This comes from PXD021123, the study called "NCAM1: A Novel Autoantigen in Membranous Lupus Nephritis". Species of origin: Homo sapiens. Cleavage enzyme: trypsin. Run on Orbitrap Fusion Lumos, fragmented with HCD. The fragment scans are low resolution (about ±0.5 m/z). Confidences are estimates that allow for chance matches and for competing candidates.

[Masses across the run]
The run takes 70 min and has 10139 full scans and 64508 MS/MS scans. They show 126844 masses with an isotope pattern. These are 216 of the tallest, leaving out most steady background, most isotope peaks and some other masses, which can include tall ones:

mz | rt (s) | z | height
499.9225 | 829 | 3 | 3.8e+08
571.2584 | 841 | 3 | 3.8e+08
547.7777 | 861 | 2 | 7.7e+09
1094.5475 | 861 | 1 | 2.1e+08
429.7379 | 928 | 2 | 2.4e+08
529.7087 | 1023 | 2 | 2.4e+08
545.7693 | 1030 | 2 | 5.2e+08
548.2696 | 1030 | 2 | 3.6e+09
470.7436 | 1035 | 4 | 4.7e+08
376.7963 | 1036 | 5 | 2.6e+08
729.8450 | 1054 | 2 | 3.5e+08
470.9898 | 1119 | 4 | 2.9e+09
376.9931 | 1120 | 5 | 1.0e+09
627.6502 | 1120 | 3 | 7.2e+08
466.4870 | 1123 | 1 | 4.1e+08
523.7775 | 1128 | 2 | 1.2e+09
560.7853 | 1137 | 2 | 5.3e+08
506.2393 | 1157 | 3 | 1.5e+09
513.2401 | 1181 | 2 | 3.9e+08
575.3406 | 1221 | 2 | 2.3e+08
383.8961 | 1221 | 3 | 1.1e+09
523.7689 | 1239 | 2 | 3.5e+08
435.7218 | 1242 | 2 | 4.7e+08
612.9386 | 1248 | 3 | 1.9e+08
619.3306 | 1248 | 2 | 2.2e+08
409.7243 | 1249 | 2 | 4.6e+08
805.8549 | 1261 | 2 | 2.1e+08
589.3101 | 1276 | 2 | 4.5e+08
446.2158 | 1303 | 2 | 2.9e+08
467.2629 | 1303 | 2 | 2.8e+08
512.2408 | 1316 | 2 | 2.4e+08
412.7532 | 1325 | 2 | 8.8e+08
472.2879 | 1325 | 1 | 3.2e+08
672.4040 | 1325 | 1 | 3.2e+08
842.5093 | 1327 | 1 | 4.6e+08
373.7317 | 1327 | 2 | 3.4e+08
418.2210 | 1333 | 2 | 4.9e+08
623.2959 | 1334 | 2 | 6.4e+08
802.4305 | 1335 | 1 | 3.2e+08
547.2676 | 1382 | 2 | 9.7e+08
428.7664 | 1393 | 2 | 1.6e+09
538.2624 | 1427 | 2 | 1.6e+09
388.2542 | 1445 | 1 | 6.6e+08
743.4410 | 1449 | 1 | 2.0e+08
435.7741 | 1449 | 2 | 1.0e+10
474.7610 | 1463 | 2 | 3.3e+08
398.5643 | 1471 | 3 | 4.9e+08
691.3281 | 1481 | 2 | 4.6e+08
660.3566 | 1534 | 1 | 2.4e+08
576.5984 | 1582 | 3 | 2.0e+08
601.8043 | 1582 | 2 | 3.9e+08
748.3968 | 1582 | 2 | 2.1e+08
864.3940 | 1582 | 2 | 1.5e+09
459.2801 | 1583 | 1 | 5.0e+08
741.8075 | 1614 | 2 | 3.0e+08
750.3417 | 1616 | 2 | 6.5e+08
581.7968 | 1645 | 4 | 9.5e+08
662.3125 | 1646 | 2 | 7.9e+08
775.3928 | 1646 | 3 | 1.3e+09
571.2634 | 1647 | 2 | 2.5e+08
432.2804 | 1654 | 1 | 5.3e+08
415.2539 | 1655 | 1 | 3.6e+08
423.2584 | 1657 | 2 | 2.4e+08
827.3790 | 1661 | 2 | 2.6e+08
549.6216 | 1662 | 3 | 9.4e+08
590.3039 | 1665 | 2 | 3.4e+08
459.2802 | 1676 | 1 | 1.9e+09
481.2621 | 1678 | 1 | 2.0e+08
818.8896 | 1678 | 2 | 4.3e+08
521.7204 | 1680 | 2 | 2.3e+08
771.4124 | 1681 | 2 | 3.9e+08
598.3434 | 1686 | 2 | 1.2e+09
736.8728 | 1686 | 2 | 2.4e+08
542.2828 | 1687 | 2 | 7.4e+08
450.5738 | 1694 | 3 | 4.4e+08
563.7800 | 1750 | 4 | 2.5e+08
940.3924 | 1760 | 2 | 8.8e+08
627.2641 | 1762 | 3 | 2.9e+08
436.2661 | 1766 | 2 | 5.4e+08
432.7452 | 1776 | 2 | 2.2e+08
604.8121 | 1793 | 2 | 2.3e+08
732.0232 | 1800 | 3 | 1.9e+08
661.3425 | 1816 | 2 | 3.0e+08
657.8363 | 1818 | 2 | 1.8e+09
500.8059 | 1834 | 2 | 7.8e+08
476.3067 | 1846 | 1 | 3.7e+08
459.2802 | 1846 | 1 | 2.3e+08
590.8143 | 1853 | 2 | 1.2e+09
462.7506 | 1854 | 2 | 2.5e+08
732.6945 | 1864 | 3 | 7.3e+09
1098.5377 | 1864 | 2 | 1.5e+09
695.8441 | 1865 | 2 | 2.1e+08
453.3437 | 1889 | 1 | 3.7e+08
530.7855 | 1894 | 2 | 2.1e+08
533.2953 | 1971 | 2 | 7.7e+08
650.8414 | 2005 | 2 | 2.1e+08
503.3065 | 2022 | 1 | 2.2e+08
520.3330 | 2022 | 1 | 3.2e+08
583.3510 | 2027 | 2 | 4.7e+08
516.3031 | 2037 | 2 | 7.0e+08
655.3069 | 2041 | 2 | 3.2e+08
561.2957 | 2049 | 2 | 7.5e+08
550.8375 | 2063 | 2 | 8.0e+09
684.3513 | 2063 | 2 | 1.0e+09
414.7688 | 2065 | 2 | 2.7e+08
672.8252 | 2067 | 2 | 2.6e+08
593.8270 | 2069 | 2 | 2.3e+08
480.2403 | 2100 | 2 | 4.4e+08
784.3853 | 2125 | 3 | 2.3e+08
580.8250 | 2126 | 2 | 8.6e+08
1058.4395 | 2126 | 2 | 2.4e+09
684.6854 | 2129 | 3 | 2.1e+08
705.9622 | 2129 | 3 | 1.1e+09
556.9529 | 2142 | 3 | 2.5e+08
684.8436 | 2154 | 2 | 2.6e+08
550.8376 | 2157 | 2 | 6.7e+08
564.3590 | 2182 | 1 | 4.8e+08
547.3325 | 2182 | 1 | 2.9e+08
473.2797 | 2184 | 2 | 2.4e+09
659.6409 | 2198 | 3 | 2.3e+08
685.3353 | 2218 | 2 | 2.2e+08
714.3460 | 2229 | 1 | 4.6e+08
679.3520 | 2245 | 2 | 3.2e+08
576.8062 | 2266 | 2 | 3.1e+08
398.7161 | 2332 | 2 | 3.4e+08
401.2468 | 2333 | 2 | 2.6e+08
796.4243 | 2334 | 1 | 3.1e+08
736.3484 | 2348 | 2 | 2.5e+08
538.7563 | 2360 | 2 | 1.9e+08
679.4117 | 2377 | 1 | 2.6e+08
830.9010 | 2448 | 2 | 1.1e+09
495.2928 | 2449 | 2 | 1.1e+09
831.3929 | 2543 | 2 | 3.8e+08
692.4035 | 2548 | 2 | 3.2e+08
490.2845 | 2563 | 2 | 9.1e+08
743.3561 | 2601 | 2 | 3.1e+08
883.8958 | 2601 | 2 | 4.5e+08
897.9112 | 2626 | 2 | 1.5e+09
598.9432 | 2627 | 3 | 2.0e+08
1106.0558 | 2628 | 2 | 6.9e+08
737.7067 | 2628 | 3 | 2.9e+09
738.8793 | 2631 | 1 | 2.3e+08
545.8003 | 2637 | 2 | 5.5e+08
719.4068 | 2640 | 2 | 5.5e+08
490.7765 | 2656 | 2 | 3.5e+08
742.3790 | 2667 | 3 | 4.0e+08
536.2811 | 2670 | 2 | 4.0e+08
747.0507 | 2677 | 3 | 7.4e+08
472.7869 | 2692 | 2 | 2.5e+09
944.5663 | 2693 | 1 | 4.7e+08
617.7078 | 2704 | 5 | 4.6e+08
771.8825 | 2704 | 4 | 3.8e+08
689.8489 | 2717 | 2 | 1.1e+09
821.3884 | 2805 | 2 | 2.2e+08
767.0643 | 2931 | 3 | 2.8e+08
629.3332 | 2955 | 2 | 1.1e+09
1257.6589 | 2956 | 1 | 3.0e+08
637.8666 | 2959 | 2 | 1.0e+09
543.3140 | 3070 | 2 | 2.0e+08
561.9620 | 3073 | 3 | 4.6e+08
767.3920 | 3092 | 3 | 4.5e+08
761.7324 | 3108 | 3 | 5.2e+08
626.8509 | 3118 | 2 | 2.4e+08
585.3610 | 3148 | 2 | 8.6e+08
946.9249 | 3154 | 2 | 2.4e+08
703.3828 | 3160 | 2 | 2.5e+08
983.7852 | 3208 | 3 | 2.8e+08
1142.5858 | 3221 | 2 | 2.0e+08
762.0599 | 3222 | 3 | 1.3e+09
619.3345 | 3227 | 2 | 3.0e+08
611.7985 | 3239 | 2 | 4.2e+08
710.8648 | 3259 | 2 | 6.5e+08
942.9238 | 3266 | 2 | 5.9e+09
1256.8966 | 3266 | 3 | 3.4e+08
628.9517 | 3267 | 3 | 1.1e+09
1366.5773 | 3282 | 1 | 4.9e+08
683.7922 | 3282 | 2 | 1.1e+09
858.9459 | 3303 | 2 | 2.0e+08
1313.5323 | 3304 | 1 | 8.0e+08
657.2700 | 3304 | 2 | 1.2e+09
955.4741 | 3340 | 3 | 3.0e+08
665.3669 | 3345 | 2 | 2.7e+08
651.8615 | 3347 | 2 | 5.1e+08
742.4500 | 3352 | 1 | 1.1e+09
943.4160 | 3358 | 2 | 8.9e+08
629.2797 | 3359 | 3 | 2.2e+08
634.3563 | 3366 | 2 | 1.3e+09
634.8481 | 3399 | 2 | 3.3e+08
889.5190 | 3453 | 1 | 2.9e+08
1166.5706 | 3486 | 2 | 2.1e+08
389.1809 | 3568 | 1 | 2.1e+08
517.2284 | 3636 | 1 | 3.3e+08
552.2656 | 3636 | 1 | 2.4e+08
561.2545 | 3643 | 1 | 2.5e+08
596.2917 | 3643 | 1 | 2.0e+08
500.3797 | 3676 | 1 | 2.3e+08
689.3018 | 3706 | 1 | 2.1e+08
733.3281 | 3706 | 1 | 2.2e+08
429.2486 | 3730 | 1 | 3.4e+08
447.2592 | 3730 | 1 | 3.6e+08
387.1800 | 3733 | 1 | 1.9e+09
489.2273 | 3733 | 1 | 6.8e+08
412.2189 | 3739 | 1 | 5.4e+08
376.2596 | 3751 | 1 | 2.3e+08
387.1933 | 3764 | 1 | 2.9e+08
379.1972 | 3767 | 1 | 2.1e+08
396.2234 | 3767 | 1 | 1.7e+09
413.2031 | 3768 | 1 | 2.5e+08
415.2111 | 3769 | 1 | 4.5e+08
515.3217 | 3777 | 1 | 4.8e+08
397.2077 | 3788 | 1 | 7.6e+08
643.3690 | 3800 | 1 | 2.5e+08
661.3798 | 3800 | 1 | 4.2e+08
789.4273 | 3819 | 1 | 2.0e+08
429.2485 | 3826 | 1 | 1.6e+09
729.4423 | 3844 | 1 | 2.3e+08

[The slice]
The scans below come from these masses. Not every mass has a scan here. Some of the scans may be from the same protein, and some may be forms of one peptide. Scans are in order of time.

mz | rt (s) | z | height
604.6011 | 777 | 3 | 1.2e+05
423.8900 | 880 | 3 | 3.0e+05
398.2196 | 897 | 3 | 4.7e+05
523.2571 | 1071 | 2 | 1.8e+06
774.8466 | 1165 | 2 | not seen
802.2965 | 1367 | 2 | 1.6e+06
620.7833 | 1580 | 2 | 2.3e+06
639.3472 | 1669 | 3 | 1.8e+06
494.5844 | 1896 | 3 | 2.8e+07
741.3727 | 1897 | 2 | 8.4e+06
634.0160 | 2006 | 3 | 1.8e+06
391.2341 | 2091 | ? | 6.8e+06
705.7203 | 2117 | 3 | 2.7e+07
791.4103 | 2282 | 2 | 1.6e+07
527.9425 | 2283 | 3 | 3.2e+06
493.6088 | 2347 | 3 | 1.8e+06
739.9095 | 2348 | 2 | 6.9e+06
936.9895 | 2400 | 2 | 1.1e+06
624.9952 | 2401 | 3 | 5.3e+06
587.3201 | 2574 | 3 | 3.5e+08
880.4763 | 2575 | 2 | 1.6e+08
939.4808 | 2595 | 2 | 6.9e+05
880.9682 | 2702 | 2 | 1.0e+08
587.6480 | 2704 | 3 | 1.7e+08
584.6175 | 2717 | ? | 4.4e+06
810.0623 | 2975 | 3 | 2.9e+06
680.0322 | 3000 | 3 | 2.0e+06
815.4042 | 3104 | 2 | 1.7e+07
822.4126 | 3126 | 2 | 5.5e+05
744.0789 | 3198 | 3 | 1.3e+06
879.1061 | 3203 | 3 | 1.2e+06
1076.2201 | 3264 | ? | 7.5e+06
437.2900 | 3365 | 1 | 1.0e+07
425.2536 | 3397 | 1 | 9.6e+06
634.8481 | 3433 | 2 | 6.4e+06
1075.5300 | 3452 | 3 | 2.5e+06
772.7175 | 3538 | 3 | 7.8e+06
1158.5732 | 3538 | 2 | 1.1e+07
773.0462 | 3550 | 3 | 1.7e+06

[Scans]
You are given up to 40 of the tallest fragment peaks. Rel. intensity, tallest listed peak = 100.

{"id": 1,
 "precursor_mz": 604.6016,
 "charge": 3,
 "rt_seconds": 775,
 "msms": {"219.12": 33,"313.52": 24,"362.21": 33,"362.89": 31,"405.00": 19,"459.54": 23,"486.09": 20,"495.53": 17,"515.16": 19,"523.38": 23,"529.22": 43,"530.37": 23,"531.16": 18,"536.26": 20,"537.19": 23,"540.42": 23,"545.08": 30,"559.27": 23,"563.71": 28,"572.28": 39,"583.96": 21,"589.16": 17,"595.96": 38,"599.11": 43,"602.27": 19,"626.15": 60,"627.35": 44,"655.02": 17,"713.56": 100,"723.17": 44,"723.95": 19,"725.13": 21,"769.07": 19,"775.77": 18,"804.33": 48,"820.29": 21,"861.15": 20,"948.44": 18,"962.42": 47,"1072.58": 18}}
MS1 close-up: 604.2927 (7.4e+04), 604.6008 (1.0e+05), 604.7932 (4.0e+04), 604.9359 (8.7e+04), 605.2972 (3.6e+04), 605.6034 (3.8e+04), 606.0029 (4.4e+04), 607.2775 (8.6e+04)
Assignments: {"y4": 529.22, "y5 +P": 626.15, "y5^2": 313.52, "y6 +P": 723.17, "y6^2": 362.21, "y12^2": 713.56, "b9^2": 545.08, "b9-H2O^2": 536.26, "b8-NH3^2 or b8-H2O^2": 486.09}
Match: C(+57.02)PEPKSC(+57.02)D(+14.02)TPPPC(+57.02)PR
Certainty: outside chance
Next best: C(+57.02)PEPK(+14.02)SC(+57.02)DTPPPC(+57.02)PR - outside chance
Too few site-determining ions to place the modification firmly.

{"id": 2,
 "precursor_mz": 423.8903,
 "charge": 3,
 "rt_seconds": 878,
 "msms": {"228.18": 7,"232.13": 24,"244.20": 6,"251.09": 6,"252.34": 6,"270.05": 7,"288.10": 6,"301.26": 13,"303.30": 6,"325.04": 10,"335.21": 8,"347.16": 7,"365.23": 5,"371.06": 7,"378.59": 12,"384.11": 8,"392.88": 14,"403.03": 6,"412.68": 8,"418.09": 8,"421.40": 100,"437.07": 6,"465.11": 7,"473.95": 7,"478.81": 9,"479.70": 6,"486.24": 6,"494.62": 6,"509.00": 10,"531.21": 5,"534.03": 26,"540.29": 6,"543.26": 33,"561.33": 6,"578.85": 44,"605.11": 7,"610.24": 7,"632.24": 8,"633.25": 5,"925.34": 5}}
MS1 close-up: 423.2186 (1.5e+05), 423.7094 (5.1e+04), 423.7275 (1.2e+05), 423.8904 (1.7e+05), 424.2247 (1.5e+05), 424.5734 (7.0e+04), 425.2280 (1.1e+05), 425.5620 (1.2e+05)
Assignments: {"y2 +GR": 232.13, "y3 +N(+0.98)": 347.16, "y7^2": 392.88, "y8^2 +G": 421.40, "y9^2 +D": 478.81, "y10^2 +E": 543.26, "y11^2 +A": 578.85}
Match: LAEDGPAIRN(+0.98)GR
Certainty: secure

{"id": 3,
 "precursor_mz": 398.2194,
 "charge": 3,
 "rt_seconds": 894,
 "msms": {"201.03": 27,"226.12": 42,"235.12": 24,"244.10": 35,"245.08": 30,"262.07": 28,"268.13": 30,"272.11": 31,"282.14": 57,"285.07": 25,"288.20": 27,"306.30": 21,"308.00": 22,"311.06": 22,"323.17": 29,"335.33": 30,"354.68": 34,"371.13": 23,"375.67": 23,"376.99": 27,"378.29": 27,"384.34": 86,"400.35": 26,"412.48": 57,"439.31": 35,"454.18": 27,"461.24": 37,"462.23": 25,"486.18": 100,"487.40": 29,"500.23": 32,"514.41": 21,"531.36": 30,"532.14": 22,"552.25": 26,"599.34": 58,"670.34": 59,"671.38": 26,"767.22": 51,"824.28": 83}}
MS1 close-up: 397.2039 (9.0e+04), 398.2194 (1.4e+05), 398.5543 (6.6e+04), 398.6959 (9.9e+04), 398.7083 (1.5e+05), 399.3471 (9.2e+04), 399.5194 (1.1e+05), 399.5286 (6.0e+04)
Assignments: {"y2 +SR": 262.07, "y4 +SH": 486.18, "y5 +L": 599.34, "y6 +A": 670.34, "y7 +P": 767.22, "y7^2": 384.34, "y8 +G": 824.28, "y8^2": 412.48, "y9^2 +P": 461.24, "y9^3": 308.00, "b3 +LGT": 272.11, "b8^2": 354.68, "a3": 244.10, "y6 isotope": 671.38}
Match: LGTPGPALSHSR
Certainty: secure

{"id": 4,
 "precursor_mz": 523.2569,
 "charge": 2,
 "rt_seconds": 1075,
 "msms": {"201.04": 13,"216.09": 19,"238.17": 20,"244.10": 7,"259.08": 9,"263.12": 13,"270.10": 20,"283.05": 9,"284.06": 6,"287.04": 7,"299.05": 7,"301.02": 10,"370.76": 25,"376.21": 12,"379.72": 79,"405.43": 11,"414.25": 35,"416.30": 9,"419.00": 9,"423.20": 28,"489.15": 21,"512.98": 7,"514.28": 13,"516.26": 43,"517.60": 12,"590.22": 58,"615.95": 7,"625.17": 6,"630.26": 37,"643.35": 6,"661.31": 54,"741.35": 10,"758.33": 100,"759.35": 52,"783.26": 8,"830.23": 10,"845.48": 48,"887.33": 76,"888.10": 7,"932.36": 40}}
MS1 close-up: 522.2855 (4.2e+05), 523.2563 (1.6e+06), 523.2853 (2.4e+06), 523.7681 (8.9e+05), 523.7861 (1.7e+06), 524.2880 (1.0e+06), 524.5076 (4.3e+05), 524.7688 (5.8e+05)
Assignments: {"y2 +PF": 263.12, "y4 +PR": 516.26, "y5 +N": 630.26, "y6 +E": 759.35, "y8 +GA": 887.33, "b3 +SAG": 216.09, "b4 +A": 287.04, "b8": 783.26, "y6-H2O": 741.35, "b4-NH3": 270.10, "a4": 259.08, "prec-H2O^2": 514.28}
Match: SAGAENPRPF
Certainty: secure

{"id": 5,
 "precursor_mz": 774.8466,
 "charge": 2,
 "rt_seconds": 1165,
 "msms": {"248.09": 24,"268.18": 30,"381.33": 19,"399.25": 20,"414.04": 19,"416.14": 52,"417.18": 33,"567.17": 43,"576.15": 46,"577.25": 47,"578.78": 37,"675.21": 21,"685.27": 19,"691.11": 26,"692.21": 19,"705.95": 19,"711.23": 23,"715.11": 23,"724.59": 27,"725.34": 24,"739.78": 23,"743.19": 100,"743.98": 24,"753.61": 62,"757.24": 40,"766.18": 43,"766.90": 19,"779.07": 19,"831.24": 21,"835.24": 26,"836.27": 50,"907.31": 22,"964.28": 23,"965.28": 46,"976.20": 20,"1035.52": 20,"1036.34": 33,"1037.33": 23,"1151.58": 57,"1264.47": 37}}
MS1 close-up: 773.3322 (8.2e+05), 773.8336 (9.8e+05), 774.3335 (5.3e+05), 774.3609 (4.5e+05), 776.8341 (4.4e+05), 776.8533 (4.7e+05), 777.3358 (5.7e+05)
Assignments: {"y2 +TK": 248.09, "y4 +PA": 416.14, "y5 +C(+57.02)": 576.15, "y6 +N(+0.98)": 691.11, "y8 +GS": 835.24, "y9 +E": 964.28, "y10 +A": 1035.52, "b4": 399.25, "b6-H2O": 567.17}
Match: TPSLDAEGSN(+0.98)C(+57.02)PATK
Certainty: probable

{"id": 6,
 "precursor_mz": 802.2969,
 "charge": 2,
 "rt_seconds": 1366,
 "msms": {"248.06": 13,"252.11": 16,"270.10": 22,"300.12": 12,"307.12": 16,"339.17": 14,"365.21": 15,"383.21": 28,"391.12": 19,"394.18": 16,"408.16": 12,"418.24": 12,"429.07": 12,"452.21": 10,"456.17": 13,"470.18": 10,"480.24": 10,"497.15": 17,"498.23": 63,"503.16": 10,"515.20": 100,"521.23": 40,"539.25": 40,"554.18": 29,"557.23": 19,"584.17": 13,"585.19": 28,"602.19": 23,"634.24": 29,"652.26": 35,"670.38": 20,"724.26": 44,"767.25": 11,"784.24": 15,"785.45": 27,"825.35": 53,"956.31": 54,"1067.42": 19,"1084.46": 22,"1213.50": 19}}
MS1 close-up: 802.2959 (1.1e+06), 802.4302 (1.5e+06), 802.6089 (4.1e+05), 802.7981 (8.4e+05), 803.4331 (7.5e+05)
Assignments: {"y2 +C(+57.02)K": 307.12, "y3 +S": 394.18, "y4 +C(+57.02)": 554.18, "y6 +GL": 724.26, "y7 +T": 825.35, "y8 +M": 956.31, "y9 +Q": 1084.46, "y10 +E": 1213.50, "b3 +DDC(+57.02)": 391.12, "y9-NH3": 1067.42}
Match: DDC(+57.02)EQMTGLC(+57.02)SC(+57.02)K
Certainty: secure

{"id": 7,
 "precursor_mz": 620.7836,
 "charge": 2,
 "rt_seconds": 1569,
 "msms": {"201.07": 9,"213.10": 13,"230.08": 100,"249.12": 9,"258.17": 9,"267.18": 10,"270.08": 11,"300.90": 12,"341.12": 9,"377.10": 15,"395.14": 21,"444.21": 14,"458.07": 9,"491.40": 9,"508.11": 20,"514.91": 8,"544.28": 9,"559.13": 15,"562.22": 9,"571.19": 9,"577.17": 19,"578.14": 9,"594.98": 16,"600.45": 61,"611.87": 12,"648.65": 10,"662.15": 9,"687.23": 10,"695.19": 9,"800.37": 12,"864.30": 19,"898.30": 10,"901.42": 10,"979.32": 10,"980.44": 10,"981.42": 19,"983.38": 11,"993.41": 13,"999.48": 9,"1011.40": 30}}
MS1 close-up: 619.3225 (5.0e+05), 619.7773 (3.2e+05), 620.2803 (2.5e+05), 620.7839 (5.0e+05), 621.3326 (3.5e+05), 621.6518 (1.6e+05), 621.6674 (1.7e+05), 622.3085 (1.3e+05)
Assignments: {"y2 +PN": 230.08, "b2 +EH": 267.18, "b3 +Q": 395.14, "b4 +I": 508.11, "b8": 864.30, "b9 +F": 1011.40, "b2-H2O": 249.12, "b5-H2O": 577.17, "b9-H2O": 993.41, "a9": 983.38, "y3 or b3-H2O": 377.10, "prec-H2O^2": 611.87, "b5-H2O isotope": 578.14}
Match: EHQISPGDFPN
Certainty: secure

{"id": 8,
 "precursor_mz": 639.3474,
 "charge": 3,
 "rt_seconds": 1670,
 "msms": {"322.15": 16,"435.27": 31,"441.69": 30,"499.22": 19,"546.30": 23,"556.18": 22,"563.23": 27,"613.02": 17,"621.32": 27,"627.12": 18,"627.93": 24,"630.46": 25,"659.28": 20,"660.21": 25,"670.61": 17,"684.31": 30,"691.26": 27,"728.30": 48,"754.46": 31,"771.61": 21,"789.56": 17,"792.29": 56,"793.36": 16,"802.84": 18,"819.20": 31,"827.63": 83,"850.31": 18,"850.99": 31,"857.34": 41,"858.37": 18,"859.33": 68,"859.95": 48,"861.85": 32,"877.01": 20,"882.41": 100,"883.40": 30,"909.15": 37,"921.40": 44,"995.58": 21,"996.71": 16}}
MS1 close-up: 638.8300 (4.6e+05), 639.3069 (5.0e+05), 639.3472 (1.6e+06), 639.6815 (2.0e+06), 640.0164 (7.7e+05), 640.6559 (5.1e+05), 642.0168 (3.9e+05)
Assignments: {"y2 +M(+15.99)R": 322.15, "y3 +L": 435.27, "y4 +Q": 563.23, "y5 +Q": 691.26, "y6 +T": 792.29, "y7 +E": 921.40, "y13^2": 802.84, "y14^2 +L": 859.33, "y15^2 +V": 909.15, "b7": 754.46, "b8 +Q": 882.41, "b8^2": 441.69, "b9 +I": 995.58, "y4-NH3": 546.30, "y10-H2O^2": 630.46, "b6-H2O": 621.32, "y6 isotope": 793.36, "b8 isotope": 883.40, "b9 isotope": 996.71}
Match: VVLNK(+14.02)ADQIETQQLM(+15.99)R
Certainty: favoured
Next best: VVLNKAD(+14.02)QIETQQLM(+15.99)R - outside chance
Too few site-determining ions to place the modification firmly.

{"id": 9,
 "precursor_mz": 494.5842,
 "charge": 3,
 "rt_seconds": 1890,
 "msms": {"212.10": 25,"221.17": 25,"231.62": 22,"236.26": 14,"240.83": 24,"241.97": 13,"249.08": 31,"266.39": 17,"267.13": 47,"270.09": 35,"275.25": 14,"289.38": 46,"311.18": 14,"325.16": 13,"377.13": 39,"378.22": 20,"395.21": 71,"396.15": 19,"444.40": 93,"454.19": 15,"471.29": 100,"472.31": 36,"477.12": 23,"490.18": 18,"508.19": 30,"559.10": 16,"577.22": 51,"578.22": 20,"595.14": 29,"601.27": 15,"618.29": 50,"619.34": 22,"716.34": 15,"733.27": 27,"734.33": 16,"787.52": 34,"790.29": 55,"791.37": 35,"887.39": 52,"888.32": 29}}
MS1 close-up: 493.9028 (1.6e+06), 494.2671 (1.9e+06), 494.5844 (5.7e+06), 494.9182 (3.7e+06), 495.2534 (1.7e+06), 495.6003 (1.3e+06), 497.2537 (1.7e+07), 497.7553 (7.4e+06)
Against scan 7, the neutral mass is about 241.18 Da heavier. Shared peaks include scan 7's b2, b3 and b4. Moved by the same mass: that scan's y2 to 471.29 (y4 here).
Assignments: {"y4": 471.29, "y4^2": 236.26, "y5 +F": 618.29, "y6 +D": 733.27, "y7 +G": 790.29, "y8 +P": 887.39, "y8^2": 444.40, "b2 +EH": 267.13, "b3 +Q": 395.21, "b4 +I": 508.19, "b5 +S": 595.14, "y4-NH3": 454.19, "y5-NH3": 601.27, "y6-NH3": 716.34, "b2-H2O": 249.08, "b3-H2O": 377.13, "b4-H2O": 490.18, "b5-H2O": 577.22, "b3 isotope": 396.15, "y4 isotope": 472.31, "y5 isotope": 619.34, "y6 isotope": 734.33, "y7 isotope": 791.37, "y8 isotope": 888.32}
Match: EHQISPGDFPNLK
Certainty: secure

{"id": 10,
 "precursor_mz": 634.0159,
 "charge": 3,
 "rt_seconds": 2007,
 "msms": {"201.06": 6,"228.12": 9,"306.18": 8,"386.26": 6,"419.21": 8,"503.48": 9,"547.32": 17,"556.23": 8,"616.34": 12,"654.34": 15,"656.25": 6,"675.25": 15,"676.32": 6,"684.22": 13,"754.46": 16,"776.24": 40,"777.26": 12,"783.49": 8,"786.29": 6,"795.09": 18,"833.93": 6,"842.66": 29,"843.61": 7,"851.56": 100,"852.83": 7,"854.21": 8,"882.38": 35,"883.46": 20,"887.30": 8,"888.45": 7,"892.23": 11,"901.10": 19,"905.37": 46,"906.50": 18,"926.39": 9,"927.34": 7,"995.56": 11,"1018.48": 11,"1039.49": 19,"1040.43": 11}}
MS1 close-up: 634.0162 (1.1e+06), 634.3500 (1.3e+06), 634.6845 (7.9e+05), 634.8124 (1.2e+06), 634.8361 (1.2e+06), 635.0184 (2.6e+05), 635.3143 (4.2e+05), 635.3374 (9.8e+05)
Assignments: {"y2 +MR": 306.18, "y3 +L": 419.21, "y4 +Q": 547.32, "y5 +Q": 675.25, "y6 +T": 776.24, "y7 +E": 905.37, "y8 +I": 1018.48, "y13^2": 795.09, "y14^2 +L": 851.56, "y15^2 +V": 901.10, "b7": 754.46, "b8 +Q": 882.38, "b9 +I": 995.56, "y7-H2O": 887.30, "y5 isotope": 676.32, "y6 isotope": 777.26, "b8 isotope": 883.46, "y7 isotope": 906.50}
Match: VVLNK(+14.02)ADQIETQQLMR
Certainty: favoured
Next best: VVLNKAD(+14.02)QIETQQLMR - outside chance
Too few site-determining ions to place the modification firmly.

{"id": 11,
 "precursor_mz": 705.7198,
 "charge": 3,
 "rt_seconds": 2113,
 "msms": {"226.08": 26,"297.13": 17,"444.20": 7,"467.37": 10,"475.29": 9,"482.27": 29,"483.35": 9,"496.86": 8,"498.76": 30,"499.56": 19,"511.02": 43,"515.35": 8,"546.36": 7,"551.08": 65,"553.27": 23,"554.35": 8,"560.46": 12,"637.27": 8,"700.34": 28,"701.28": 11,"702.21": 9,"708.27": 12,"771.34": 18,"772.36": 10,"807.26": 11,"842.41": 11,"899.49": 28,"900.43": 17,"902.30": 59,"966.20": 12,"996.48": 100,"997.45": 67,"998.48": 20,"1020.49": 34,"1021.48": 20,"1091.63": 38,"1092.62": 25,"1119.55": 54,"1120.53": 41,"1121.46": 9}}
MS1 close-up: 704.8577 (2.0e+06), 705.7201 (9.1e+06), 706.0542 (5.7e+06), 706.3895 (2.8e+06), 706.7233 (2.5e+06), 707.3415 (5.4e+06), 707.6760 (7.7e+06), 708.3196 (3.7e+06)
Assignments: {"y4": 482.27, "y5 +A": 553.27, "y6 +F": 700.34, "y7 +A": 771.34, "y8 +A": 842.41, "y9 +G": 899.49, "y10 +P": 996.48, "y10^2": 498.76, "y19^2": 902.30, "y20^2 +Q": 966.20, "b10^2": 475.29, "b11 +A": 1020.49, "b11^2": 511.02, "b12 +V": 1119.55, "b12^2": 560.46, "b16^2": 708.27, "y4 isotope": 483.35, "y5 isotope": 554.35, "y6 isotope": 701.28, "y7 isotope": 772.36, "y9 isotope": 900.43, "y10 isotope": 997.45, "b11 isotope": 1021.48, "b12 isotope": 1120.53}
Match: SPQPARPGSAAVPGAAFAPIPR
Certainty: secure

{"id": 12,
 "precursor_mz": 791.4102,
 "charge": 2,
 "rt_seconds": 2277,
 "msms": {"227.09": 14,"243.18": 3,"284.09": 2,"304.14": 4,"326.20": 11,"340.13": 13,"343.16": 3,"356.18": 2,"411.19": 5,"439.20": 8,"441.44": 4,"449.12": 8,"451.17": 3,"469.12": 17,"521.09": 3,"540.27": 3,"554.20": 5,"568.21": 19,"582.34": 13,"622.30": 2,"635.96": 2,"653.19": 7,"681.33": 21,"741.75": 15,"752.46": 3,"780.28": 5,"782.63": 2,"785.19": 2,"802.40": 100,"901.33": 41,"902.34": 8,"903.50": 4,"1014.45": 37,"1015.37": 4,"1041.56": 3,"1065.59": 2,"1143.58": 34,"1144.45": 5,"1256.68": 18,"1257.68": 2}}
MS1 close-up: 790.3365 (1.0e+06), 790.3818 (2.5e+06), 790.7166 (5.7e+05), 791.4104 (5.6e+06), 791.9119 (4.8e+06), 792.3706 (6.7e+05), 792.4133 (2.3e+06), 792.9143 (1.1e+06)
Assignments: {"y2 +ER": 304.14, "y7": 802.40, "y8 +V": 901.33, "y8^2": 451.17, "y9 +I": 1014.45, "y10 +E": 1143.58, "y11 +L": 1256.68, "y13^2 +PQ(+0.98)": 741.75, "b3 +VPQ(+0.98)": 326.20, "b4 +L": 439.20, "b5 +E": 568.21, "b6 +I": 681.33, "b7 +V": 780.28, "y7-NH3": 785.19, "a4": 411.19, "a5": 540.27, "a6": 653.19, "a7": 752.46, "y8 isotope": 902.34, "y9 isotope": 1015.37, "y10 isotope": 1144.45, "y11 isotope": 1257.68}
Match: VPQ(+0.98)LEIVPNSAEER
Certainty: probable

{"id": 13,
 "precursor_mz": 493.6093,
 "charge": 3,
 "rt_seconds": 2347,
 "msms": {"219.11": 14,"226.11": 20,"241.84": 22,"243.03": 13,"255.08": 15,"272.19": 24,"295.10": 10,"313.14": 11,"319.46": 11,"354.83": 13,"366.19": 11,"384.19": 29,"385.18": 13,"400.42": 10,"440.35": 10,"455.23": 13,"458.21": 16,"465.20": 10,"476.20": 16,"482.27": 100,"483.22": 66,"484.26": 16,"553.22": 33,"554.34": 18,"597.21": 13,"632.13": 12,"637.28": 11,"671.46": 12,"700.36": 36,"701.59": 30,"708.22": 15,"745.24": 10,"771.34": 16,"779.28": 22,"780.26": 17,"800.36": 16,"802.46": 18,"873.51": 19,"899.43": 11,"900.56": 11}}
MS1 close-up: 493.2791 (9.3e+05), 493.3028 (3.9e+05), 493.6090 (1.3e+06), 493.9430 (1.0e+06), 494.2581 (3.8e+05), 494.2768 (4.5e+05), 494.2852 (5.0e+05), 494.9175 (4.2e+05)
Compared with scan 11, the neutral mass is about 636.33 Da lighter. Shared peaks include that scan's y4, y5, y6, y7 and y9. Moved by the same mass: scan 11's b11 to 384.19 (b5 here).
Assignments: {"y2 +PR": 272.19, "y4 +PI": 482.27, "y5 +A": 553.22, "y6 +F": 700.36, "y7 +A": 771.34, "y9 +GA": 899.43, "b4": 313.14, "b5 +A": 384.19, "b8 +VPG": 637.28, "b8^2": 319.46, "b9 +A": 708.22, "b9^2": 354.83, "b10 +A": 779.28, "y2-NH3": 255.08, "b4-H2O": 295.10, "b5-H2O": 366.19, "b6-H2O or y4-NH3": 465.20}
Match: PGSAAVPGAAFAPIPR
Certainty: secure

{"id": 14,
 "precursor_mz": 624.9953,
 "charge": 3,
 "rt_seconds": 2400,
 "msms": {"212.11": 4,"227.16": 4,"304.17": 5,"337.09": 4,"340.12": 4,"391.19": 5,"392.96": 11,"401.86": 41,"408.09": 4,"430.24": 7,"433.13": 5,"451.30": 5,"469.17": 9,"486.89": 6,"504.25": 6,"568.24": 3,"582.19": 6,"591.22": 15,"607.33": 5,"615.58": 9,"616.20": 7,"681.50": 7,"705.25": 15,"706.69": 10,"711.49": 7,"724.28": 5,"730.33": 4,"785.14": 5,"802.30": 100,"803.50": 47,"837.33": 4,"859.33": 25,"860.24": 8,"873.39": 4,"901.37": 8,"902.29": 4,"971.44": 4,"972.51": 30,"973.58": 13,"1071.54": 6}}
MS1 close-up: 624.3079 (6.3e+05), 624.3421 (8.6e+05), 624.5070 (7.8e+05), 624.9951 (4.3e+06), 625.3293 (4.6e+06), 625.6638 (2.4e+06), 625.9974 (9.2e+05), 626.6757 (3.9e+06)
Compared with scan 12, the neutral mass is about 291.16 Da heavier. Recurring here: scan 12's y2, y7, y8 and y8^2. Shifted by that mass: that scan's b4 to 730.33 (b6 here), b5 to 859.33 (b7 here), b6 to 972.51 (b8 here), b7 to 1071.54 (b9 here).
Assignments: {"y2 +ER": 304.17, "y3 +E": 433.13, "y4 +A": 504.25, "y5 +S": 591.22, "y6 +N": 705.25, "y7 +P": 802.30, "y7^2": 401.86, "y8 +V": 901.37, "y8^2": 451.30, "b3 +YKV": 391.19, "b6 +PQ(+0.98)L": 730.33, "b7 +E": 859.33, "b7^2": 430.24, "b8 +I": 972.51, "b8^2": 486.89, "b9 +V": 1071.54, "y7 isotope": 803.50, "b7 isotope": 860.24, "y8 isotope": 902.29, "b8 isotope": 973.58}
Match: YKVPQ(+0.98)LEIVPNSAEER
Certainty: probable

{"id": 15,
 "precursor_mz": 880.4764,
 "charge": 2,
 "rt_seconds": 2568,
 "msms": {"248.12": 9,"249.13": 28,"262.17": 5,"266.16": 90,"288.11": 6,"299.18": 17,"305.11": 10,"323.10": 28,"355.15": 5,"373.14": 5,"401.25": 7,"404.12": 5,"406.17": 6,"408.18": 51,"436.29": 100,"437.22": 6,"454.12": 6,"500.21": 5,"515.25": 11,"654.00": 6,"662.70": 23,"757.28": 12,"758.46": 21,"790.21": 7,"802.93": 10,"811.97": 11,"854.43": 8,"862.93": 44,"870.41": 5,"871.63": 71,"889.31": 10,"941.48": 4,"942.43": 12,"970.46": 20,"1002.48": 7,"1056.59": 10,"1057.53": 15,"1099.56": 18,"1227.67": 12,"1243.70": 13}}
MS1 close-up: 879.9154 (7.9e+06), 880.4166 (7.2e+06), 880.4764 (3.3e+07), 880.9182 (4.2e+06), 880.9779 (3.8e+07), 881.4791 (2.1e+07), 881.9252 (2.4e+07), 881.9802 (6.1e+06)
Assignments: {"y2 +LR": 288.11, "y3 +L": 401.25, "y6 +NEN": 758.46, "y8 +VL": 970.46, "y9 +E": 1099.56, "y10 +Q": 1227.67, "y11^2 +P": 662.70, "y14^2 +QGL": 811.97, "b2 +HQ": 266.16, "b3 +G": 323.10, "b4 +L": 436.29, "b7 +PQE": 790.21, "b8 +V": 889.31, "b9 +L": 1002.48, "y7-NH3": 854.43, "y11-H2O^2": 654.00, "y14-H2O^2": 802.93, "b2-H2O": 248.12, "b2-NH3": 249.13, "b3-H2O": 305.11, "a4": 408.18, "y4 or b5-H2O": 515.25, "b4 isotope": 437.22}
Match: HQGLPQEVLNENLLR
Certainty: secure

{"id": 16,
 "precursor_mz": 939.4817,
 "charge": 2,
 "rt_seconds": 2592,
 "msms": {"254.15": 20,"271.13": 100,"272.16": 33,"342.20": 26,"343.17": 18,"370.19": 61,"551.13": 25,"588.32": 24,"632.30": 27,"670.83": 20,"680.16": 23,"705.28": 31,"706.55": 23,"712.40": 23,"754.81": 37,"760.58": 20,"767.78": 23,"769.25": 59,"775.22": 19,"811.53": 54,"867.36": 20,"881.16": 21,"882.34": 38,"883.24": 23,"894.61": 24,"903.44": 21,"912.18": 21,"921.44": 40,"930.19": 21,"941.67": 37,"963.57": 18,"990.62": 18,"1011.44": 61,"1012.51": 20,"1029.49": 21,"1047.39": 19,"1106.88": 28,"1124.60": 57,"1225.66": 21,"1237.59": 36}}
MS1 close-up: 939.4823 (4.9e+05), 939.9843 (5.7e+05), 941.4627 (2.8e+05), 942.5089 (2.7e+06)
Assignments: {"y2 +PR": 272.16, "y3 +A": 343.17, "y5 +C(+57.02)E": 632.30, "y6 +H": 769.25, "y7 +L": 882.34, "y8 +E": 1011.44, "y9 +L": 1124.60, "y10 +L": 1237.59, "y12^2 +GD": 705.28, "y13^2 +V": 754.81, "b3 +AQA": 271.13, "b4 +V": 370.19, "b9": 867.36, "a4": 342.20, "y2-H2O or b3-NH3": 254.15, "y7 isotope": 883.24, "y8 isotope": 1012.51}
Match: AQAVVGDLLELHC(+57.02)EAPR
Certainty: secure

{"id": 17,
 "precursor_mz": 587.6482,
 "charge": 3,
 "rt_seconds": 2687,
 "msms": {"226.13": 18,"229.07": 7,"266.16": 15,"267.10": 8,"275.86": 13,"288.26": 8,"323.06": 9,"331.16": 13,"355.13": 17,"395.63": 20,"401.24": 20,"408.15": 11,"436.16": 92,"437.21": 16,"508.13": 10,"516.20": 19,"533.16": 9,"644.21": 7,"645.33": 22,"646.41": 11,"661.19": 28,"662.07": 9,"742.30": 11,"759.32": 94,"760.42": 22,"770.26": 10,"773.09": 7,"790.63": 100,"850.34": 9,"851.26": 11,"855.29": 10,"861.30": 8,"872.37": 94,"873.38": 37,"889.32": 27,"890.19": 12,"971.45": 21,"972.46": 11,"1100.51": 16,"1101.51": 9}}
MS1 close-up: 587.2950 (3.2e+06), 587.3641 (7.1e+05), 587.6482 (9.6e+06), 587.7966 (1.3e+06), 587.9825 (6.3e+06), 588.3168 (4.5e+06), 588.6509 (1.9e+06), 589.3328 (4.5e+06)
Relative to scan 15, the neutral mass is about 0.98 Da heavier. The peaks in common include that scan's b2, b3, b4, b8, y2 and y3.
Assignments: {"y2 +LR": 288.26, "y3 +L": 401.24, "y4 +N(+0.98)": 516.20, "y5 +E": 645.33, "y6 +N": 759.32, "y7 +L": 872.37, "y8 +V": 971.45, "y9 +E": 1100.51, "b2 +HQ": 266.16, "b3 +G": 323.06, "b4 +L": 436.16, "b5 +P": 533.16, "b6 +Q": 661.19, "b6^2": 331.16, "b7^2 +E": 395.63, "b8 +V": 889.32, "y6-NH3": 742.30, "b6-NH3": 644.21, "a4": 408.15, "b4 isotope": 437.21, "y5 isotope": 646.41, "b6 isotope": 662.07, "y6 isotope": 760.42, "y7 isotope": 873.38, "b8 isotope": 890.19, "y8 isotope": 972.46, "y9 isotope": 1101.51}
Match: HQGLPQEVLNEN(+0.98)LLR
Certainty: probable

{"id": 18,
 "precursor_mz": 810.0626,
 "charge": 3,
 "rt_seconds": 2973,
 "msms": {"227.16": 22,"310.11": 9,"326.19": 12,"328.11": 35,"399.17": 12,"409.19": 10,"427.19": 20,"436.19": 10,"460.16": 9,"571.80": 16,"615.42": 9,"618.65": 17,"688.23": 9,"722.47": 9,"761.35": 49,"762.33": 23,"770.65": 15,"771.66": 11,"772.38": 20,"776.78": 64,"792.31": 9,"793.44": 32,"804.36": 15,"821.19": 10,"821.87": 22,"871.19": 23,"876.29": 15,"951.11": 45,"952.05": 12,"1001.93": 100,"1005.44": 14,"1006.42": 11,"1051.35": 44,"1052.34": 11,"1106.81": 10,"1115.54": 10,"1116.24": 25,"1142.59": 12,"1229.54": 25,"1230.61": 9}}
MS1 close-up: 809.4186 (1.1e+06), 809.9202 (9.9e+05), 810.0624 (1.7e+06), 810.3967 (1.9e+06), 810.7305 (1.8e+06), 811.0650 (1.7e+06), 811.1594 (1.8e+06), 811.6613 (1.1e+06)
Assignments: {"y3 +QFK(+14.02)": 436.19, "y6 +PEV": 761.35, "y7 +D": 876.29, "y8 +E": 1005.44, "y9 +H": 1142.59, "y9^2": 571.80, "y10 +S": 1229.54, "y10^2": 615.42, "y12^2 +DV": 722.47, "y14^2 +VV": 821.87, "y15^2 +V": 871.19, "y16^2 +C(+57.02)": 951.11, "y17^2 +T": 1001.93, "y18^2 +V": 1051.35, "y19^2 +E": 1115.54, "b3 +TPE": 328.11, "b4 +V": 427.19, "b6 +TC(+57.02)": 688.23, "b14^2": 776.78, "b3-H2O": 310.11, "b4-H2O": 409.19, "a4": 399.17, "prec-H2O^3": 804.36, "y6 isotope": 762.33, "y8 isotope": 1006.42, "y10 isotope": 1230.61}
Match: TPEVTC(+57.02)VVVDVSHEDPEVQFK(+14.02)
Certainty: uncertain
Next best: TPEVTC(+57.02)VVVDVSHEDPE(+14.02)VQFK - uncertain
Too few site-determining ions to place the modification firmly.

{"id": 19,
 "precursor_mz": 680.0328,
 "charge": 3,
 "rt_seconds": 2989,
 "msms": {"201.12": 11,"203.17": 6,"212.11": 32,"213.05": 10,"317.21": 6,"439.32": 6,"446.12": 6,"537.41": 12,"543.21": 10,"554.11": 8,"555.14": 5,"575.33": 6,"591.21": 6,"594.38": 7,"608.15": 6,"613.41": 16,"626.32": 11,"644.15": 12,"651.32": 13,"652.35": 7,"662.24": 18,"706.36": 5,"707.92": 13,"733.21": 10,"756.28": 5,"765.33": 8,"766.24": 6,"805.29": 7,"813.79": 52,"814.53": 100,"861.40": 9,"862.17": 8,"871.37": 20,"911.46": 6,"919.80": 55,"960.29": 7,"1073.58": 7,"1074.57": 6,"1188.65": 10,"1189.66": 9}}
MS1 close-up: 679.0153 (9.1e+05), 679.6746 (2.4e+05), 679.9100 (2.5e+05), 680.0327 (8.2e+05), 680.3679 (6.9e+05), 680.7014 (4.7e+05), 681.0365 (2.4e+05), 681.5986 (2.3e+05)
Assignments: {"y2 +K(+14.02)R": 317.21, "y3 +E": 446.12, "y6 +TAD": 733.21, "y7 +Q": 861.40, "y9 +LV": 1073.58, "y9^2": 537.41, "y10 +D": 1188.65, "y11^2 +L": 651.32, "y12^2 +L": 707.92, "y13^2 +D": 765.33, "y14^2 +P": 813.79, "y15^2 +N": 871.37, "y16^2 +P": 919.80, "y16^3": 613.41, "b2 +VT": 201.12, "y14^3 or y4-H2O": 543.21, "y10 isotope": 1189.66}
Match: VTPNPDLLDLVQTADEK(+14.02)R
Certainty: favoured
Next best: VTPNPDLLDLVQTADE(+14.02)KR - outside chance
Too few site-determining ions to place the modification firmly.

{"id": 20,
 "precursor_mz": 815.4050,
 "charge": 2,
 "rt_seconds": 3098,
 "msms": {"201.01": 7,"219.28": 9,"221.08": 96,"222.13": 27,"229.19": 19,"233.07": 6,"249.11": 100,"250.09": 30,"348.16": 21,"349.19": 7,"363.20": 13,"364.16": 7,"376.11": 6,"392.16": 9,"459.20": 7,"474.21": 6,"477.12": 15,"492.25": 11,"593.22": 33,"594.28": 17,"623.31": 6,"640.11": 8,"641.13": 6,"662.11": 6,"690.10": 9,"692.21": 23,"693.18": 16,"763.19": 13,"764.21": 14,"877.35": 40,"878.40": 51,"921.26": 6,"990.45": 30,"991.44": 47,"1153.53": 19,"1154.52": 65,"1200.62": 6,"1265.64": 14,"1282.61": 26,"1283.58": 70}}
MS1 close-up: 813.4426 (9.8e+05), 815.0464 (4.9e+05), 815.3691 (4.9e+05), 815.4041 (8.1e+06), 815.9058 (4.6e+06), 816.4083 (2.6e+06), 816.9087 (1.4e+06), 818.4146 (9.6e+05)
Assignments: {"y3 +SEK": 363.20, "y4 +E": 492.25, "y5 +T": 593.22, "y6 +V": 692.21, "y7 +A": 763.19, "y8 +N": 877.35, "y9 +L": 990.45, "y10 +Y": 1153.53, "y11 +E": 1282.61, "b2 +TF": 249.11, "b3 +V": 348.16, "b4 +E": 477.12, "b5 +Y": 640.11, "y4-H2O": 474.21, "b4-H2O": 459.20, "b5-NH3": 623.31, "b8-NH3": 921.26, "a2": 221.08, "y5 isotope": 594.28}
Match: TFVEYLNAVTESEK
Certainty: secure

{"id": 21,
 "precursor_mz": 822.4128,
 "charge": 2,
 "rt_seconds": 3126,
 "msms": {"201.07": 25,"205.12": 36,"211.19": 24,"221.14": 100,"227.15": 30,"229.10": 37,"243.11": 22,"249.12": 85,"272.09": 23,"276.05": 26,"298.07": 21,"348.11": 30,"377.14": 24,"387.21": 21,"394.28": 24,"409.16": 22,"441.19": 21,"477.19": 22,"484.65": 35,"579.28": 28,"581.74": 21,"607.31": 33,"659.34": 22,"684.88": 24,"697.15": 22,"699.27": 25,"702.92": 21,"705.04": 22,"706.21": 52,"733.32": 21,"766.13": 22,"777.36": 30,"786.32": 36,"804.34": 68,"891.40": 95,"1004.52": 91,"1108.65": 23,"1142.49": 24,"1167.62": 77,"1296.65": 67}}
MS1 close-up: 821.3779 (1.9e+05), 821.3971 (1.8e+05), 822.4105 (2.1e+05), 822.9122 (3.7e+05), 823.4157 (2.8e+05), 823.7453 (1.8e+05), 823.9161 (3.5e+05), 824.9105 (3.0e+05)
Relative to scan 20, this peptide measures about 14.02 Da heavier. Recurring here: scan 20's b2, b3 and b4. Moved by the same mass: that scan's y3 to 377.14, y5 to 607.31, y6 to 706.21, y7 to 777.36, y8 to 891.40.
Assignments: {"y3 +SE(+14.02)K": 377.14, "y5 +TE": 607.31, "y6 +V": 706.21, "y7 +A": 777.36, "y8 +N": 891.40, "y9 +L": 1004.52, "y10 +Y": 1167.62, "y11 +E": 1296.65, "b2 +TF": 249.12, "b3 +V": 348.11, "b4 +E": 477.19, "y2-H2O": 272.09, "a2": 221.14}
Match: TFVEYLNAVTESE(+14.02)K
Certainty: uncertain
Next best: TFVEYLNAVTESEK(+14.02) - outside chance; TFVEYLNAVTE(+14.02)SEK - outside chance
Too few site-determining ions to place the modification firmly.

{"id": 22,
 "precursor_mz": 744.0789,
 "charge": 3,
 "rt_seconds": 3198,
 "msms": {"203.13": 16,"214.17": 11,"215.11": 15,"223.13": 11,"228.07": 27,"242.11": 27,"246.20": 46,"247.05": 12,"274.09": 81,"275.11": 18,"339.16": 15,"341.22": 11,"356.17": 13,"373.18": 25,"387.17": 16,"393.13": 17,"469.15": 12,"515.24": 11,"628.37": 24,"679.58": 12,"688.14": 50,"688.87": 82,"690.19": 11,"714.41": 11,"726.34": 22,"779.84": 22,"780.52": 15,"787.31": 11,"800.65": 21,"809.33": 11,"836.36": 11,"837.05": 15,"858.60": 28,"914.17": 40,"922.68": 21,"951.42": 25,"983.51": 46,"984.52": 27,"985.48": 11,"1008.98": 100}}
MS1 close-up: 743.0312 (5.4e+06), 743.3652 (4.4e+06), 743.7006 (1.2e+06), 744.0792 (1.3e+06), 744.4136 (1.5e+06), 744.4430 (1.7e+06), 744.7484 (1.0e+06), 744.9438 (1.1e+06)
Assignments: {"y3 +PEK": 373.18, "y7": 787.31, "y9 +PV": 983.51, "y13^2": 688.87, "y15^2 +QI": 809.33, "y16^2 +V": 858.60, "y17^2 +Q": 922.68, "b2 +SW": 274.09, "b3 +I": 387.17, "b4 +Q": 515.24, "y3-NH3": 356.17, "y13-H2O^2": 679.58, "a2": 246.20, "y9 isotope": 984.52}
Match: SWIQVQIPASHPVLTLSPEK
Certainty: probable

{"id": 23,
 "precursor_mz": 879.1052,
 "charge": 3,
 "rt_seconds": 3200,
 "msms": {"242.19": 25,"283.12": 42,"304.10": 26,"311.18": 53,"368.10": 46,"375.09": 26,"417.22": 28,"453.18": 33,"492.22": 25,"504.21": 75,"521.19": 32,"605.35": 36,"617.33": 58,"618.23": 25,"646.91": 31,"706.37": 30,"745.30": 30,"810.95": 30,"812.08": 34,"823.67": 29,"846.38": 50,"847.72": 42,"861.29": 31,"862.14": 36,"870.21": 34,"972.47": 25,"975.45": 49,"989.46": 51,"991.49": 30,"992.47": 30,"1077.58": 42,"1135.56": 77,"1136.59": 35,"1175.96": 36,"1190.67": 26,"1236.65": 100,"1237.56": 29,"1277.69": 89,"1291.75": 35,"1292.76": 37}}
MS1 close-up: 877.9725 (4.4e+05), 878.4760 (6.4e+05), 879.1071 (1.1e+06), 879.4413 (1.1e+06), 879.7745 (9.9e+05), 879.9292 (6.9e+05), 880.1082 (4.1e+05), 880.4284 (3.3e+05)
Assignments: {"y2 +ER": 304.10, "y3 +L": 417.22, "y4 +S": 504.21, "y5 +L": 617.33, "y6 +Q": 745.30, "y7 +T": 846.38, "y8 +E": 975.45, "y9 +C(+57.02)": 1135.56, "y10 +T": 1236.65, "y14^2": 823.67, "b5": 521.19, "b10": 989.46, "b4-H2O": 375.09, "b10-NH3": 972.47, "y9 isotope": 1136.59, "y10 isotope": 1237.56}
Match: ASSFQPISGNPVTLTC(+57.02)ETQLSLER
Certainty: secure

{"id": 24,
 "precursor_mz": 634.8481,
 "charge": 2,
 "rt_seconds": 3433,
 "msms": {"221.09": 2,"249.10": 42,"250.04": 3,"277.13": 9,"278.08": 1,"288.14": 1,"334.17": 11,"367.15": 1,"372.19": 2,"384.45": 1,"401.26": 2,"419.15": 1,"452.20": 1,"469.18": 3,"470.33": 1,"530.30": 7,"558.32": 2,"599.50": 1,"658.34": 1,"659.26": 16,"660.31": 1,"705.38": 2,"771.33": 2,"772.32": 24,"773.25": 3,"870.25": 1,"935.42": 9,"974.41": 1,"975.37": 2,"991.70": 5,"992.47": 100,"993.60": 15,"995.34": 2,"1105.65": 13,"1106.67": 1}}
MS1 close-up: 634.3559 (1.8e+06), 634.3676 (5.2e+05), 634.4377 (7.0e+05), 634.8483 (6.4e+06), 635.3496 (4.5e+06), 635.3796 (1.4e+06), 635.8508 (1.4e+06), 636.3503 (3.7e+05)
Assignments: {"y2 +LR": 288.14, "y3 +L": 401.26, "y4 +Q(+0.98)": 530.30, "y5 +E": 659.26, "y6 +L": 772.32, "y7 +Y": 935.42, "y8 +G": 992.47, "y9 +L": 1105.65, "b2 +YL": 277.13, "b3 +G": 334.17, "y8-NH3": 975.37, "a2": 249.10, "a4": 469.18, "y5 isotope": 660.31, "y6 isotope": 773.25, "y8 isotope": 993.60, "y9 isotope": 1106.67}
Match: YLGYLEQ(+0.98)LLR
Certainty: probable

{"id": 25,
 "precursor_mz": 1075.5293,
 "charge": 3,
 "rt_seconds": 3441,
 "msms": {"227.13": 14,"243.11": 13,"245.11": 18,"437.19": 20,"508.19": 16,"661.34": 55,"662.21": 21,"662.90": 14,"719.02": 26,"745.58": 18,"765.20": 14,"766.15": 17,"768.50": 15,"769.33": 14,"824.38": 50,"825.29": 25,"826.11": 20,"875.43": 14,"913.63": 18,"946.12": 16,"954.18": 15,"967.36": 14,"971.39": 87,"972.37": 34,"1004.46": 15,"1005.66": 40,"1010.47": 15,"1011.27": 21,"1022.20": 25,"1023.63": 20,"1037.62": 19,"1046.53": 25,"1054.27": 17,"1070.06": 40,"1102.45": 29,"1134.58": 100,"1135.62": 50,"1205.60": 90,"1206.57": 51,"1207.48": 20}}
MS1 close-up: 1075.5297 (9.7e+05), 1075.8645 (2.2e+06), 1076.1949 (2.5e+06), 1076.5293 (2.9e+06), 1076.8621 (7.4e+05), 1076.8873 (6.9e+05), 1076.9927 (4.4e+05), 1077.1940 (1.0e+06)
Assignments: {"y5": 661.34, "y6 +Y": 824.38, "y7 +F": 971.39, "y8 +Y": 1134.58, "y9 +A": 1205.60, "b4": 437.19, "b5 +A": 508.19, "b7 +QQ(+0.98)": 765.20, "b13^2": 719.02, "b14^2 +V": 768.50, "b17^2 +NQE": 954.18, "b18^2 +L": 1010.47, "b8-H2O": 875.43, "b9-H2O": 1004.46, "b10-NH3 or y18^2": 1102.45, "y5 isotope": 662.21, "y7 isotope": 972.37, "y8 isotope": 1135.62, "y9 isotope": 1206.57}
Match: EGIHAQQ(+0.98)KEPM(+15.99)IGVNQELAYFYPELFR
Certainty: uncertain
Next best: EGIHAQ(+0.98)QKEPM(+15.99)IGVNQELAYFYPELFR - outside chance; EGIHAQQ(+0.98)KEP(+15.99)MIGVNQELAYFYPELFR - outside chance
Too few site-determining ions to place the modification firmly.

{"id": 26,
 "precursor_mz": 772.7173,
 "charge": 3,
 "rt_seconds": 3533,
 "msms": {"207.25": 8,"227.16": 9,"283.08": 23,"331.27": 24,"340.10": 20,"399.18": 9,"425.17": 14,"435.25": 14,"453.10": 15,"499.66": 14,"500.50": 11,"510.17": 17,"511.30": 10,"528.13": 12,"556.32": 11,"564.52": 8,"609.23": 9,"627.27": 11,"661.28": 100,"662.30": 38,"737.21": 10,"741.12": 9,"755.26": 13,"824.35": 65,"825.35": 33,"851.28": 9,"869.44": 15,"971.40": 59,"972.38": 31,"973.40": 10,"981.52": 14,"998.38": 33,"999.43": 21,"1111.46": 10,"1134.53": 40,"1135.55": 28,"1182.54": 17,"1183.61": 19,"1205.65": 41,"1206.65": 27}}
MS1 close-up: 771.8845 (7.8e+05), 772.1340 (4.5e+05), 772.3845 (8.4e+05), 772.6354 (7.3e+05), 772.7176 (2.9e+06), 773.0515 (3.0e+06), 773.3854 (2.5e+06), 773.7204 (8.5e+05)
Assignments: {"y3 +LFR": 435.25, "y5 +PE": 661.28, "y5^2": 331.27, "y6 +Y": 824.35, "y7 +F": 971.40, "y8 +Y": 1134.53, "y9 +A": 1205.65, "b2 +EP": 227.16, "b5 +MIG": 528.13, "b6 +V": 627.27, "b8 +NQ": 869.44, "b9 +E": 998.38, "b9^2": 499.66, "b10 +L": 1111.46, "b10^2": 556.32, "b11 +A": 1182.54, "b3-H2O": 340.10, "b4-H2O": 453.10, "b5-H2O": 510.17, "b6-H2O": 609.23, "b8-H2O": 851.28, "y5 isotope": 662.30, "y6 isotope": 825.35, "y7 isotope": 972.38, "b9 isotope": 999.43, "y8 isotope": 1135.55, "y9 isotope": 1206.65}
Match: EPMIGVNQELAYFYPELFR
Certainty: secure

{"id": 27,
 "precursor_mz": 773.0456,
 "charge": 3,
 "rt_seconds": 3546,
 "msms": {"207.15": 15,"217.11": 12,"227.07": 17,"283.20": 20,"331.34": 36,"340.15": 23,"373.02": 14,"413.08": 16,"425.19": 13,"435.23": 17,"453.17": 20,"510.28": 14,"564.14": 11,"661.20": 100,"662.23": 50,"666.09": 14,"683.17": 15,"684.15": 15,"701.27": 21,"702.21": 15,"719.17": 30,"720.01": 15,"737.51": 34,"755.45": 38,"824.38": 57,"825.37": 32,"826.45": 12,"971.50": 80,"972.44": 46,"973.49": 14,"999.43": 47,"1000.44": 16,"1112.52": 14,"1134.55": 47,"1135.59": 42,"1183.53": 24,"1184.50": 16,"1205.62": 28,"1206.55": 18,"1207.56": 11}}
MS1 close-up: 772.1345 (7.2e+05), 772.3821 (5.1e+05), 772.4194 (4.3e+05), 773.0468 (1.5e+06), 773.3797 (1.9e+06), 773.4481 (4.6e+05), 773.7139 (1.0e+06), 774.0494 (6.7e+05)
Against scan 26, this peptide measures about 0.98 Da heavier. Recurring here: scan 26's b2, y3, y5, y5^2, y6, y7, y8 and y9.
Assignments: {"y3 +LFR": 435.23, "y4 +E": 564.14, "y5 +P": 661.20, "y5^2": 331.34, "y6 +Y": 824.38, "y7 +F": 971.50, "y8 +Y": 1134.55, "y9 +A": 1205.62, "b2 +EP": 227.07, "b9": 999.43, "b10 +L": 1112.52, "b11 +A": 1183.53, "b3-H2O": 340.15, "b4-H2O": 453.17, "b5-H2O": 510.28, "y5 isotope": 662.23, "y6 isotope": 825.37, "y7 isotope": 972.44, "b9 isotope": 1000.44, "y8 isotope": 1135.59, "b11 isotope": 1184.50, "y9 isotope": 1206.55}
Match: EPMIGVN(+0.98)QELAYFYPELFR
Certainty: favoured
Next best: EPMIGVNQ(+0.98)ELAYFYPELFR - outside chance
Too few site-determining ions to place the modification firmly.

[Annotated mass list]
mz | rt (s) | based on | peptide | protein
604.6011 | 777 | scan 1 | C(+57.02)PEPKSC(+57.02)D(+14.02)TPPPC(+57.02)PR (only a guess) | IGHG3, if the peptide is right
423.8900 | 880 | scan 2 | LAEDGPAIRN(+0.98)GR | MAGI2
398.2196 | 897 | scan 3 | LGTPGPALSHSR | SORBS3
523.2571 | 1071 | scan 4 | SAGAENPRPF | SYNPO
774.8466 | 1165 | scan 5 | TPSLDAEGSN(+0.98)C(+57.02)PATK | AGRN
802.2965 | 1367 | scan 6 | DDC(+57.02)EQMTGLC(+57.02)SC(+57.02)K | AGRN
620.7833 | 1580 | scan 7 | EHQISPGDFPN | EHD3
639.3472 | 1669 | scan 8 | VVLNK(+14.02)ADQIETQQLM(+15.99)R (site uncertain) | EHD3 (or a close relative)
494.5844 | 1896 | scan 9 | EHQISPGDFPNLK | EHD3
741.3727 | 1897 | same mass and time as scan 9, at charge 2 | EHQISPGDFPNLK | EHD3
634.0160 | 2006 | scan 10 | VVLNK(+14.02)ADQIETQQLMR (site uncertain) | EHD3 (or a close relative)
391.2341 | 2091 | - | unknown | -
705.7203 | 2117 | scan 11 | SPQPARPGSAAVPGAAFAPIPR | SYNPO
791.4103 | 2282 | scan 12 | VPQ(+0.98)LEIVPNSAEER | CSN1S1 of Bos taurus, a contaminant
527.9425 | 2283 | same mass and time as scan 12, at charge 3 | VPQ(+0.98)LEIVPNSAEER | CSN1S1 of Bos taurus, a contaminant
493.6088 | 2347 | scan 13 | PGSAAVPGAAFAPIPR | SYNPO
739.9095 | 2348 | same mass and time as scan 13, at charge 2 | PGSAAVPGAAFAPIPR | SYNPO
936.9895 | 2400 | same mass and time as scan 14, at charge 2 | YKVPQ(+0.98)LEIVPNSAEER | CSN1S1 of Bos taurus, a contaminant
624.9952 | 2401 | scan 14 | YKVPQ(+0.98)LEIVPNSAEER | CSN1S1 of Bos taurus, a contaminant
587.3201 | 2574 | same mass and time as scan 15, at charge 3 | HQGLPQEVLNENLLR | CSN1S1 of Bos taurus, a contaminant
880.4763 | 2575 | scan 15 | HQGLPQEVLNENLLR | CSN1S1 of Bos taurus, a contaminant
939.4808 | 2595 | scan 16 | AQAVVGDLLELHC(+57.02)EAPR | FCRL5
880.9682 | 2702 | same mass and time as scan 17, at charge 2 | HQGLPQEVLNEN(+0.98)LLR | CSN1S1 of Bos taurus, a contaminant
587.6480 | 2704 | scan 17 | HQGLPQEVLNEN(+0.98)LLR | CSN1S1 of Bos taurus, a contaminant
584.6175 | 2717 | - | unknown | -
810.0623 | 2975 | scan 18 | TPEVTC(+57.02)VVVDVSHEDPEVQFK(+14.02) (only a guess) | IGHG3, if the peptide is right
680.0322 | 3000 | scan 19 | VTPNPDLLDLVQTADEK(+14.02)R (site uncertain) | SYNPO (or a close relative)
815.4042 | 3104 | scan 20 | TFVEYLNAVTESEK | a variant or close relative of AGRN
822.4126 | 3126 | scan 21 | TFVEYLNAVTESE(+14.02)K (site uncertain) | a variant or close relative of AGRN
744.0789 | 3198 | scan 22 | SWIQVQIPASHPVLTLSPEK | FCRL5
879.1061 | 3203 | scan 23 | ASSFQPISGNPVTLTC(+57.02)ETQLSLER | FCRL5
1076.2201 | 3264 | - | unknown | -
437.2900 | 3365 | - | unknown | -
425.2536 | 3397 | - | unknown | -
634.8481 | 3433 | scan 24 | YLGYLEQ(+0.98)LLR | CSN1S1 of Bos taurus, a contaminant
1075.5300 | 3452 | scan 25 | EGIHAQQ(+0.98)KEPM(+15.99)IGVNQELAYFYPELFR (site uncertain) | CSN1S1 of Bos taurus, a contaminant
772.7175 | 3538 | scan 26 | EPMIGVNQELAYFYPELFR | CSN1S1 of Bos taurus, a contaminant
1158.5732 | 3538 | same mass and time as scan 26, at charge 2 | EPMIGVNQELAYFYPELFR | CSN1S1 of Bos taurus, a contaminant
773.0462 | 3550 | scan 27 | EPMIGVN(+0.98)QELAYFYPELFR (site uncertain) | CSN1S1 of Bos taurus, a contaminant

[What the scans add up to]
- Scans 4, 11, 13 and 19: 4 peptides of Isoform 2 of Synaptopodin (SYNPO, Q8N3V7-2). These scans cover residues 389-406, 774-783 and 804-825 of its 903 residues. 1 of the peptides could also come from a close relative.
- Scans 5, 6, 20 and 21: 3 peptides of Agrin (AGRN, O00468) or of its close relatives.
- Scans 7, 8, 9 and 10: 3 peptides of EH domain-containing protein 3 (EHD3, Q9NZN3). These scans cover residues 216-231 and 345-357 of its 535 residues. 1 of the peptides could also come from a close relative.
- Scans 12, 14, 15, 17, 24, 25, 26 and 27: 6 peptides of Alpha-S1-casein (CSN1S1, P02662, Bos taurus), a common contaminant. These scans cover residues 23-37, 106-115, 119-134 and 140-166 of its 214 residues.
- Scans 16, 22 and 23: 3 peptides of Fc receptor-like protein 5 (FCRL5, Q96RD9). These scans cover residues 196-219, 276-295 and 575-591 of its 977 residues.